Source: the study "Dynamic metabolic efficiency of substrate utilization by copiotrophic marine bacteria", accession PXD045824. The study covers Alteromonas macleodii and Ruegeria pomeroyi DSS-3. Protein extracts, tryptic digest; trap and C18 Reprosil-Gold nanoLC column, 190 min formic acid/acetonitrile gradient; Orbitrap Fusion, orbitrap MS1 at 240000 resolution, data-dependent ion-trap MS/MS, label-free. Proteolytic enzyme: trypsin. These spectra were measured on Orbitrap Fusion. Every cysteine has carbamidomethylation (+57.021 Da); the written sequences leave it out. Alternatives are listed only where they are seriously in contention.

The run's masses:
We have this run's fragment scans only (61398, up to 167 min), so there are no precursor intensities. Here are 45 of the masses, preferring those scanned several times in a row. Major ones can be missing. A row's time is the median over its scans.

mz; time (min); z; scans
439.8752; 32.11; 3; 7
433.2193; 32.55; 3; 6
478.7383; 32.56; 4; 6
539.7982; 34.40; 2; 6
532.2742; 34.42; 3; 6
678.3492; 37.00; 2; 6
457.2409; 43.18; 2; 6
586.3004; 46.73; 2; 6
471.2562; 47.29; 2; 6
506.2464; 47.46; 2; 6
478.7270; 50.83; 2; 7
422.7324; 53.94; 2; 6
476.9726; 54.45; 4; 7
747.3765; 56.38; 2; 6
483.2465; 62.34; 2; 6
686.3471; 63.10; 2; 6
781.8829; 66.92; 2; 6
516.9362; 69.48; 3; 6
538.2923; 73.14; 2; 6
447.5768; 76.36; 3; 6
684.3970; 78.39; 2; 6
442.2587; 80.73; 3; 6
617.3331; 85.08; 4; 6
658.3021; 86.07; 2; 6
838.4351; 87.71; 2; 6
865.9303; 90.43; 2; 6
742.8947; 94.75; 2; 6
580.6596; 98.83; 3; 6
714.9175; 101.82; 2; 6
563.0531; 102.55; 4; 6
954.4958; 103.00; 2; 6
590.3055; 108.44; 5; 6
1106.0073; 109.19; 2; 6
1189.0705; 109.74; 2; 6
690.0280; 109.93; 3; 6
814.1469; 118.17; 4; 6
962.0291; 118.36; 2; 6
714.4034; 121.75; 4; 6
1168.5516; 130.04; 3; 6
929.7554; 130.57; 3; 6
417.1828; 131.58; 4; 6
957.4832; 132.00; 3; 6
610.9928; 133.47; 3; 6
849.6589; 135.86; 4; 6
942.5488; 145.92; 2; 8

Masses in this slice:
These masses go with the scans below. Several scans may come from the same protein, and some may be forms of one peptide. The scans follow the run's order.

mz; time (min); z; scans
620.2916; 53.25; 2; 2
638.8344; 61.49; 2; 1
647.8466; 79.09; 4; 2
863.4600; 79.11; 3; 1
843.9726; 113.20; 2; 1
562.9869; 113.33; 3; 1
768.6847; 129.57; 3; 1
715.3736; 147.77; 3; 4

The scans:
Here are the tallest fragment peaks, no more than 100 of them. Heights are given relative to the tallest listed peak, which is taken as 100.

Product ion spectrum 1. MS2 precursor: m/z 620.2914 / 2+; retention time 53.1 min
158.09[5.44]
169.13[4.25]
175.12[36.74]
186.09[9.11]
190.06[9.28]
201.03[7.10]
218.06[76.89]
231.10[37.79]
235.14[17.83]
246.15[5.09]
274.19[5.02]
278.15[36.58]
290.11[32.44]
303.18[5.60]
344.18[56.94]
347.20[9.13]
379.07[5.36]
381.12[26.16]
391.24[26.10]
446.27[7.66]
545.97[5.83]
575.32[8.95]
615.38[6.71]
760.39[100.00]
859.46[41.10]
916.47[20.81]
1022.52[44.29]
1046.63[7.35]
Ion assignments: y1 +R at 175.12; y2 +A at 246.15; y3 +T at 347.20; y4 +V at 446.27; y5 +E at 575.32; y7 +GQ at 760.39; y8 +V at 859.46; y9 +Y at 1022.52; b2 +GC at 218.06; b3 +Y at 381.12; y1-NH3 at 158.09; a2 at 190.06; internal-GQ at 186.09
Sequences that fit: {"GCYVGQEVTAR": "99%"}
From: Aminomethyl transferase family protein (SPO1246, Q5LU13)

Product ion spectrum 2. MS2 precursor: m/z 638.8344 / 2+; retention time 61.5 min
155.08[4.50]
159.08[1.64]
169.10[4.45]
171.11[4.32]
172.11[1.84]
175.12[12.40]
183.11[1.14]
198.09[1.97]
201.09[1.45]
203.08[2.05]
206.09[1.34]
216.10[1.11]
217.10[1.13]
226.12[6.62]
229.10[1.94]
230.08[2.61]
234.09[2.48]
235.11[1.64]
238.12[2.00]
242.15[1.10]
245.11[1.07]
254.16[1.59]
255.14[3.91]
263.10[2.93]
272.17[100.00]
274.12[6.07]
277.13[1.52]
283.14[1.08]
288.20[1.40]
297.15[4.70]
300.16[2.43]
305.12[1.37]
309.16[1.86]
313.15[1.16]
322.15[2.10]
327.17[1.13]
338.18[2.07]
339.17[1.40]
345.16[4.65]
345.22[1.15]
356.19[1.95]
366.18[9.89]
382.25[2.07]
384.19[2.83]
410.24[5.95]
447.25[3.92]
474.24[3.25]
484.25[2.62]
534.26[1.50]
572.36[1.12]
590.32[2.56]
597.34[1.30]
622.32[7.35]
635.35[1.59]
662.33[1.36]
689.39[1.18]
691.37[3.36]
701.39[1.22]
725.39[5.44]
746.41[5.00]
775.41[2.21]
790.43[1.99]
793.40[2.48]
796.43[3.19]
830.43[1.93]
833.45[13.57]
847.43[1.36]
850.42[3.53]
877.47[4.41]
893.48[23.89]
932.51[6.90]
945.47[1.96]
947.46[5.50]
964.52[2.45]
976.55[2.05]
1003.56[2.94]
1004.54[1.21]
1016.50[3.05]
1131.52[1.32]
Ion assignments: y1 +R at 175.12; y2 +P at 272.17; y4 +PD at 484.25; y5 +L at 597.34; y7 +GA at 725.39; y8 +A at 796.43; y9 +P at 893.48; y9++ at 447.25; y10 +A at 964.52; b2 +GT at 159.08; b3 +G at 216.10; b4 +P at 313.15; b5 +A at 384.19; y2-H2O at 254.16; y2-NH3 at 255.14; b3-H2O at 198.09; b5-H2O at 366.18; b7-H2O at 534.26; b9-H2O at 662.33; b10-H2O at 775.41; a5 at 356.19; internal-GP at 155.08; internal-PA at 169.10; internal-GPA at 226.12; internal-GAL at 242.15; internal-APAG at 297.15; internal-TGPA at 327.17; internal-PAGAL at 410.24
Sequences that fit: {"GTGPAPAGALPDPR": "99%"}
From: Aminomethyl transferase family protein (SPO1246, Q5LU13)
Likely interfering peptide: FDADEEQVAVR (2+), giving b2 at 263.10; y3 at 345.22; y6 at 701.39; y7 at 830.43; y8 at 945.47; y9 at 1016.50; y10 at 1131.52

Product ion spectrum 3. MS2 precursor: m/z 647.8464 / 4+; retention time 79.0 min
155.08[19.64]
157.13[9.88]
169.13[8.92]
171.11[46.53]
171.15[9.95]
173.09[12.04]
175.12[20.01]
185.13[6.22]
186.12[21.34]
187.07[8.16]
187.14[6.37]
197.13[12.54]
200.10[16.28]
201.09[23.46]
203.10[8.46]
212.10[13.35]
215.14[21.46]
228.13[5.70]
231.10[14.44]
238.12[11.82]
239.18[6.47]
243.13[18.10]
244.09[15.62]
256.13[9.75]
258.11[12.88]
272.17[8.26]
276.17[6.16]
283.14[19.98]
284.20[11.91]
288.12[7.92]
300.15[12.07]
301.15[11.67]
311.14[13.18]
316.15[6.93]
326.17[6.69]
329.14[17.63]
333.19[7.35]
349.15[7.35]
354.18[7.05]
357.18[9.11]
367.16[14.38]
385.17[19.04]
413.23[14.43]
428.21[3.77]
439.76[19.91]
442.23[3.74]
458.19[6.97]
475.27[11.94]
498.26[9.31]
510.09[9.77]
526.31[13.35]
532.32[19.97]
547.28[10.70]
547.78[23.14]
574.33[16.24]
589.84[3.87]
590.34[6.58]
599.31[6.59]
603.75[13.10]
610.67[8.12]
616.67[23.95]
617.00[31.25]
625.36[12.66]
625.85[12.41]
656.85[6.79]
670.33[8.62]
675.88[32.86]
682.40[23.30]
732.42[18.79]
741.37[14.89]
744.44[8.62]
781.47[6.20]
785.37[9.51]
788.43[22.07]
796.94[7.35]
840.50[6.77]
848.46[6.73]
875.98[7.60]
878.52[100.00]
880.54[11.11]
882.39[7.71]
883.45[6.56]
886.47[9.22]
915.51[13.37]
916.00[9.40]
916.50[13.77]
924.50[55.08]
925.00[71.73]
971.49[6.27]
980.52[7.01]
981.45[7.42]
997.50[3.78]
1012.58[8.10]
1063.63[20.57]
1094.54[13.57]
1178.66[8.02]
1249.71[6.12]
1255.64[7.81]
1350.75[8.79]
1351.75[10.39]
Ion assignments: y1 +R at 175.12; y2 +T at 276.17; y3 +H at 413.23; y4 +L at 526.31; y6 +GV at 682.40; y6+++ at 228.13; y7 +V at 781.47; y8 +P at 878.52; y8++ at 439.76; y10 +GK at 1063.63; y10++ at 532.32; y11 +D at 1178.66; y11++ at 589.84; y12 +A at 1249.71; y12++ at 625.36; y13 +T at 1350.75; y13++ at 675.88; y14++ +I at 732.42; y15++ +E at 796.94; y17++ +GT at 875.98; y18++ +P at 924.50; y18+++ at 616.67; b2 +VA at 171.11; b3 +I at 284.20; b8 at 741.37; y6-NH3++ at 333.19; y15-NH3++ at 788.43; y18-H2O++ at 915.51; y18-NH3++ at 916.00; y19-NH3++ at 980.52; internal-PG at 155.08; internal-AI-CO at 157.13; internal-PV-CO at 169.13; internal-TA at 173.09; internal-AI at 185.13; internal-GK at 186.12; internal-EG at 187.07; internal-IT-CO at 187.14; internal-PV at 197.13; internal-GAA at 200.10; internal-AE at 201.09; internal-TE-CO at 203.10; internal-IT at 215.14; internal-TE at 231.10; internal-PGT-H2O at 238.12; internal-IE at 243.13; internal-ADG at 244.09; internal-PGT at 256.13; internal-EGA at 258.11; internal-GTE at 288.12; internal-IEG at 300.15; internal-DGK at 301.15; internal-EGAA at 329.14; internal-EPGT at 385.17; internal-PGTEI at 498.26; y18+++ isotope at 617.00; y18-NH3++ isotope at 916.50; y18++ isotope at 925.00; y13 isotope at 1351.75
Sequences that fit: {"VAIEGAAEPGTEITADGKPVGVLHTR": "99%"}
From: Aminomethyl transferase family protein (SPO1246, Q5LU13)

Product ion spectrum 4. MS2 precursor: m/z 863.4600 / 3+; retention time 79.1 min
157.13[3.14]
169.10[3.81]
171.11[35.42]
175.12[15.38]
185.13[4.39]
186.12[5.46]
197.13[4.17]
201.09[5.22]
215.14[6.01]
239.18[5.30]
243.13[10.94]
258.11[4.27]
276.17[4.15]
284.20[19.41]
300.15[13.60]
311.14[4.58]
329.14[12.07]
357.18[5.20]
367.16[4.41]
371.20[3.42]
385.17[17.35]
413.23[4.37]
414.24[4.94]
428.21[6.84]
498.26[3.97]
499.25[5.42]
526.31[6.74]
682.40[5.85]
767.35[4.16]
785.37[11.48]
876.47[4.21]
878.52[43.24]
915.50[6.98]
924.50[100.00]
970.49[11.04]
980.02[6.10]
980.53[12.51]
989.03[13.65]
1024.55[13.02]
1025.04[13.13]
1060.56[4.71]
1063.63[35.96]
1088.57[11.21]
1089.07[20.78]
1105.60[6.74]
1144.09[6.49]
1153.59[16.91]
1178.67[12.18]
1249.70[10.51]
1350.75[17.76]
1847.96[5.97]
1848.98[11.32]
The same neutral mass as scan 3, at another charge and at about the same time. Recurring here: that scan's y4, y6, y8, y10, y11, y12, y13 and y18++.
Ion assignments: y1 +R at 175.12; y2 +T at 276.17; y3 +H at 413.23; y4 +L at 526.31; y6 +GV at 682.40; y8 +PV at 878.52; y10 +GK at 1063.63; y11 +D at 1178.67; y12 +A at 1249.70; y13 +T at 1350.75; y18++ at 924.50; y19++ +E at 989.03; y20++ +A at 1024.55; b2 +VA at 171.11; b3 +I at 284.20; b23++ at 1088.57; y18-H2O++ at 915.50; y19-H2O++ at 980.02; y19-NH3++ at 980.53; y23-H2O++ at 1144.09; internal-AI-CO at 157.13; internal-AI at 185.13; internal-GK at 186.12; internal-PV at 197.13; internal-AE at 201.09; internal-IT at 215.14; internal-IE at 243.13; internal-EGA at 258.11; internal-IEG at 300.15; internal-EGAA at 329.14; internal-AIEG at 371.20; internal-EPGT at 385.17; internal-PGTEI at 498.26; b23++ isotope at 1089.07
Sequences that fit: {"VAIEGAAEPGTEITADGKPVGVLHTR": "99%"}
From: Aminomethyl transferase family protein (SPO1246, Q5LU13)

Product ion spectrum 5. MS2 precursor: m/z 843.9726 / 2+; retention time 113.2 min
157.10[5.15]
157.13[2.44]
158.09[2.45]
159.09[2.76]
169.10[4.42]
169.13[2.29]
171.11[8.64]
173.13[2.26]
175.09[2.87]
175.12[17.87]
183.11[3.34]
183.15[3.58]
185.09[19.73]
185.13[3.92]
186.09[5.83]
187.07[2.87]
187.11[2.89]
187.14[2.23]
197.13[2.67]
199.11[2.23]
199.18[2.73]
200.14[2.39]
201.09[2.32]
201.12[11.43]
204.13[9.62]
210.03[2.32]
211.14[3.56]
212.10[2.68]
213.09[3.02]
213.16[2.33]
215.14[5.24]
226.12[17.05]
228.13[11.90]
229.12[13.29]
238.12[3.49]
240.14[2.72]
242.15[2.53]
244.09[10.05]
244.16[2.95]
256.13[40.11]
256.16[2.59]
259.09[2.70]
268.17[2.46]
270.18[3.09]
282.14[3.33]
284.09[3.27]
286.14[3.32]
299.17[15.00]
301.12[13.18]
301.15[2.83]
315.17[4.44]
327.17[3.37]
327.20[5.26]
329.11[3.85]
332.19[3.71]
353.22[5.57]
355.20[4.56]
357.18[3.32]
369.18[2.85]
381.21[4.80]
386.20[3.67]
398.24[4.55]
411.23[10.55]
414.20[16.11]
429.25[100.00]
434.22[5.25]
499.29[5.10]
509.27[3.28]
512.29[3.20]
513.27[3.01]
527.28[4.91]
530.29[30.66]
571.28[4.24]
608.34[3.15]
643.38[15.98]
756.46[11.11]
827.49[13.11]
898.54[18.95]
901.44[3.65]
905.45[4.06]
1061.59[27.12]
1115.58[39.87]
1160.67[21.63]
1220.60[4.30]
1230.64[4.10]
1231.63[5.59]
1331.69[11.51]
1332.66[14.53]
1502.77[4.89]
Ion assignments: y2 +GK at 204.13; y3 +Q at 332.19; y4 +P at 429.25; y5 +T at 530.29; y6 +L at 643.38; y7 +L at 756.46; y8 +A at 827.49; y9 +A at 898.54; y10 +Y at 1061.59; y11 +V at 1160.67; b2 +LD at 229.12; b3 +Q at 357.18; b4 +G at 414.20; b5 +L at 527.28; y2-NH3 at 187.11; y3-NH3 at 315.17; y4-H2O at 411.23; y5-H2O at 512.29; y5-NH3 at 513.27; b5-H2O at 509.27; b6-H2O at 608.34; a2 at 201.12; a4 at 386.20; a5 at 499.29; internal-AL-CO at 157.13; internal-QG-CO at 158.09; internal-GL at 171.11; internal-AL at 185.13; internal-QG at 186.09; internal-LT-CO at 187.14; internal-LT-H2O at 197.13; internal-TP at 199.11; internal-LV at 213.16; internal-LT at 215.14; internal-PQ at 226.12; internal-DQ at 244.09; internal-GLV at 270.18; internal-QGL at 299.17; internal-DQG at 301.12; internal-TPQ at 327.17; internal-QGLV at 398.24
Sequences that fit: {"LDQGLVYAALLTPQGK": "99%"}
From: Aminomethyl transferase family protein (SPO1246, Q5LU13)
Likely interfering peptide: SPAVTDPIATAIDQMR (2+), giving y1 at 175.12; b2 at 185.09; b3 at 256.13; b4 at 355.20; y3 at 434.22; y8 at 905.45; y10 at 1115.58

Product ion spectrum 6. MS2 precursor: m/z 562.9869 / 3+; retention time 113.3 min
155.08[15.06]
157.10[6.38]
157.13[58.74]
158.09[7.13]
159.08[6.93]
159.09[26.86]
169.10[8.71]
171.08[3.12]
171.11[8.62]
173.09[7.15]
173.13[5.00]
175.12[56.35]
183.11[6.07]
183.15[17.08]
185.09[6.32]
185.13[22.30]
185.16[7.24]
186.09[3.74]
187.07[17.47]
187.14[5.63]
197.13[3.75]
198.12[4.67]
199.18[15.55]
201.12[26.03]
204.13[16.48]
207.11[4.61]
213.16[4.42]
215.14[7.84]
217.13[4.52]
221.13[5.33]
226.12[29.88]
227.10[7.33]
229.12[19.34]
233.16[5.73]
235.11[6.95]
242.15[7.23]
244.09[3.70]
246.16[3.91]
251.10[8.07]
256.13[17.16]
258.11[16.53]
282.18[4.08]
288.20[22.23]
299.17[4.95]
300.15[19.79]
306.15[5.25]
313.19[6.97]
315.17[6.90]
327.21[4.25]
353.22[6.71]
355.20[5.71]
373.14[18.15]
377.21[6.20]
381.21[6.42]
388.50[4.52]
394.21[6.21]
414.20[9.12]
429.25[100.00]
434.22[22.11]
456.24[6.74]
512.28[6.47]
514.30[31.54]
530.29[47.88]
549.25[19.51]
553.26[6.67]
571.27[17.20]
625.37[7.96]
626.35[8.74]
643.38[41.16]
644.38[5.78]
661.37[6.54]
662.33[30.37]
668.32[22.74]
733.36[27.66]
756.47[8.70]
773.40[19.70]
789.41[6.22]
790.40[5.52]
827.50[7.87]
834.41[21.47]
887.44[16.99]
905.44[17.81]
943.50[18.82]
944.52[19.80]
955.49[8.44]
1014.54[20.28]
Same neutral mass as scan 5, in a different charge state and at about the same time. The peaks in common include scan 5's b2, b4, y2, y4, y5, y6, y7 and y8.
Ion assignments: y2 +GK at 204.13; y4 +PQ at 429.25; y5 +T at 530.29; y6 +L at 643.38; y7 +L at 756.47; y8 +A at 827.50; b2 +LD at 229.12; b4 +QG at 414.20; b6 +LV at 626.35; b7 +Y at 789.41; y3-NH3 at 315.17; y5-H2O at 512.28; y6-H2O at 625.37; y6-H2O++ at 313.19; a2 at 201.12; internal-QGL at 299.17
Sequences that fit: {"LDQGLVYAALLTPQGK": "99%"}
From: Aminomethyl transferase family protein (SPO1246, Q5LU13)

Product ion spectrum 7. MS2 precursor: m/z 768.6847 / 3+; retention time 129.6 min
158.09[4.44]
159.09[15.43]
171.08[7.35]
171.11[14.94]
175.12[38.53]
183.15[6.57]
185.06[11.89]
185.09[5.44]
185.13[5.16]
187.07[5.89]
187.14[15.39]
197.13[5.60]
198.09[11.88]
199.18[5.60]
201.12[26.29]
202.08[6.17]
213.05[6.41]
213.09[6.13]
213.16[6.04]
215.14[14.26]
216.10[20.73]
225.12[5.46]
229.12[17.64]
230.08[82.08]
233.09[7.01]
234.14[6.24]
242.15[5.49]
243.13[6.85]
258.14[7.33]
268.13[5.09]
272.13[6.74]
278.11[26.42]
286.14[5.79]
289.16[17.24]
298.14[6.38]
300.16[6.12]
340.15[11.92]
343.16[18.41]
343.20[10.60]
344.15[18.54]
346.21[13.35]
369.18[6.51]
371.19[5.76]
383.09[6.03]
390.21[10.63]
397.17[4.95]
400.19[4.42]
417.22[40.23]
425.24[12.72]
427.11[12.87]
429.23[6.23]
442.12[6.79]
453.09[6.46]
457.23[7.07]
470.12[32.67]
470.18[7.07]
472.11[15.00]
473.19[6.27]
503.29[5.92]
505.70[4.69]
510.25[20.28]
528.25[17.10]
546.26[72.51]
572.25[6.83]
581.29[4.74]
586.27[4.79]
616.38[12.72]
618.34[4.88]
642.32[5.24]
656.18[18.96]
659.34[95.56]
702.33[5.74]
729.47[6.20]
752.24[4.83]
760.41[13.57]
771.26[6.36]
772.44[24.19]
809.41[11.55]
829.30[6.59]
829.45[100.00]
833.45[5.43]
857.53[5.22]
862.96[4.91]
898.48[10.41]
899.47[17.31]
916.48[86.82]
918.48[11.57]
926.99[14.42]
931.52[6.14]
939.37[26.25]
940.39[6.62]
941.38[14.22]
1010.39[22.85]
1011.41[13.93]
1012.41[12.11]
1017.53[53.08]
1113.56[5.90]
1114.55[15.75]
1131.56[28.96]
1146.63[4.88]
Ion assignments: none made
Sequences that fit: unidentified

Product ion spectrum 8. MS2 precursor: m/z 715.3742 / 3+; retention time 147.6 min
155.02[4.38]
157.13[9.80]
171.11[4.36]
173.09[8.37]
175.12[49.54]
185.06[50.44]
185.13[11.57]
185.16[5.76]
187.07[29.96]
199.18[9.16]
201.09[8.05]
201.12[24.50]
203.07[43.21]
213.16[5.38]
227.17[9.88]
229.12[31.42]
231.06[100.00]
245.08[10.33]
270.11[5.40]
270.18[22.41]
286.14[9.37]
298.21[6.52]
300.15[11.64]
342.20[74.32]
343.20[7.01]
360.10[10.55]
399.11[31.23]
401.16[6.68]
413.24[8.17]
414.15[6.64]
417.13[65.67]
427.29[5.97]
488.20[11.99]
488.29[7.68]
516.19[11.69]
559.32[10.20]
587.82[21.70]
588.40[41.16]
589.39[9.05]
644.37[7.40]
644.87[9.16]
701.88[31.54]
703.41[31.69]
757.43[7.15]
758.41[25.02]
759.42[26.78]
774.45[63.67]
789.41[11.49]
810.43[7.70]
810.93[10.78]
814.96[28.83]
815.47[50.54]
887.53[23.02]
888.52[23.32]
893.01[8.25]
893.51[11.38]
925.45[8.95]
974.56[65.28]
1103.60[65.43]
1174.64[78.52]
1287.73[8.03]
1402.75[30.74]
Ion assignments: y1 +R at 175.12; y6 at 703.41; y7 +A at 774.45; y8 +L at 887.53; y9 +S at 974.56; y10 +E at 1103.60; y11 +A at 1174.64; y11++ at 587.82; y12 +I at 1287.73; y12++ at 644.37; y13 +D at 1402.75; y13++ at 701.88; y14++ +L at 758.41; y15++ +L at 814.96; y17++ +GV at 893.01; b2 +DD at 231.06; b3 +E at 360.10; b4 +G at 417.13; b5 +V at 516.19; y6-H2O++ at 343.20; y7-NH3 at 757.43; b4-H2O at 399.11; a2 at 203.07; a5 at 488.20; internal-IA-CO at 157.13; internal-AT at 173.09; internal-IA at 185.13; internal-VL-CO at 185.16; internal-EG at 187.07; internal-LL-CO at 199.18; internal-AE at 201.09; internal-SL at 201.12; internal-VL at 213.16; internal-LL at 227.17; internal-LD at 229.12; internal-DE at 245.08; internal-GVL at 270.18; internal-EGV at 286.14; internal-DIA at 300.15; internal-LLD at 342.20; internal-LDIA at 413.24; y12++ isotope at 644.87; y17++ isotope at 893.51
Sequences that fit: {"DDEGVLLDIAESLADATLKR": "99%"}
From: Aminomethyl transferase family protein (SPO1246, Q5LU13)

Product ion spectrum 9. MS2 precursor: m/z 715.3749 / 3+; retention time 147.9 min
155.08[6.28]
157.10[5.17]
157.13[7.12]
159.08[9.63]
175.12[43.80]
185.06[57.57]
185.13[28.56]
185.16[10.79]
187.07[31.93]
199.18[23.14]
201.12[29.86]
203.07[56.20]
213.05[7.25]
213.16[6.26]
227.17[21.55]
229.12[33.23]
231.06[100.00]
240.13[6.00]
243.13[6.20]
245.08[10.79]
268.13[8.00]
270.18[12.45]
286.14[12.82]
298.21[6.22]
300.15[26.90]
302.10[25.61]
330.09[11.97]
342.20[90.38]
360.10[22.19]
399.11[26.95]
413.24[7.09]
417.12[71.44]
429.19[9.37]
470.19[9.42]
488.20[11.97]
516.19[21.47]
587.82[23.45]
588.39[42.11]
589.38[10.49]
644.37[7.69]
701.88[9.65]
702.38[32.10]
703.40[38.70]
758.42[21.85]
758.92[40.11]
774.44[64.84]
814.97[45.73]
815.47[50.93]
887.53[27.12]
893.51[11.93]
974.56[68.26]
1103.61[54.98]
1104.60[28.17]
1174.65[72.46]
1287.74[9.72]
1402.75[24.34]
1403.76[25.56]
The same precursor as scan 8 and at about the same time. Recurring here: scan 8's y11, y11++, y12, y12++, y13, y13++, y14++ and y15++.
Ion assignments: y1 +R at 175.12; y5 at 588.39; y6 +D at 703.40; y7 +A at 774.44; y8 +L at 887.53; y9 +S at 974.56; y10 +E at 1103.61; y11 +A at 1174.65; y11++ at 587.82; y12 +I at 1287.74; y12++ at 644.37; y13 +D at 1402.75; y13++ at 701.88; y14++ +L at 758.42; y15++ +L at 814.97; b2 +DD at 231.06; b3 +E at 360.10; b4 +G at 417.12; b5 +V at 516.19; b2-H2O at 213.05; b4-H2O at 399.11; a2 at 203.07; a5 at 488.20; internal-GV at 157.10; internal-IA-CO at 157.13; internal-EG-CO at 159.08; internal-IA at 185.13; internal-VL-CO at 185.16; internal-EG at 187.07; internal-LL-CO at 199.18; internal-SL at 201.12; internal-VL at 213.16; internal-LL at 227.17; internal-LD at 229.12; internal-DE at 245.08; internal-EGV-H2O at 268.13; internal-GVL at 270.18; internal-EGV at 286.14; internal-DIA at 300.15; internal-DEG at 302.10; internal-LLD at 342.20; internal-LDIA at 413.24; internal-DIAE at 429.19; y14++ isotope at 758.92; y15++ isotope at 815.47; y13 isotope at 1403.76
Sequences that fit: {"DDEGVLLDIAESLADATLKR": "99%"}
From: Aminomethyl transferase family protein (SPO1246, Q5LU13)

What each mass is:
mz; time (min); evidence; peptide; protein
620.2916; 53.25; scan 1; GCYVGQEVTAR; Aminomethyl transferase family protein (Q5LU13)
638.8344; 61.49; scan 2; GTGPAPAGALPDPR; Aminomethyl transferase family protein (Q5LU13)
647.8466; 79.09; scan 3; VAIEGAAEPGTEITADGKPVGVLHTR; Aminomethyl transferase family protein (Q5LU13)
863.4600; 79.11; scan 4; VAIEGAAEPGTEITADGKPVGVLHTR; Aminomethyl transferase family protein (Q5LU13)
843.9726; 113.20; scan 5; LDQGLVYAALLTPQGK; Aminomethyl transferase family protein (Q5LU13)
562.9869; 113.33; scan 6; LDQGLVYAALLTPQGK; Aminomethyl transferase family protein (Q5LU13)
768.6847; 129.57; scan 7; not assigned; -
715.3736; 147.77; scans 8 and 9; DDEGVLLDIAESLADATLKR; Aminomethyl transferase family protein (Q5LU13)

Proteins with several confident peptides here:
- Scans 1, 2, 3, 4, 5, 6, 8 and 9: 5 peptides of Aminomethyl transferase family protein (SPO1246, Q5LU13). These scans cover residues 29-44, 54-73, 95-108, 167-177 and 191-216 of its 244 residues.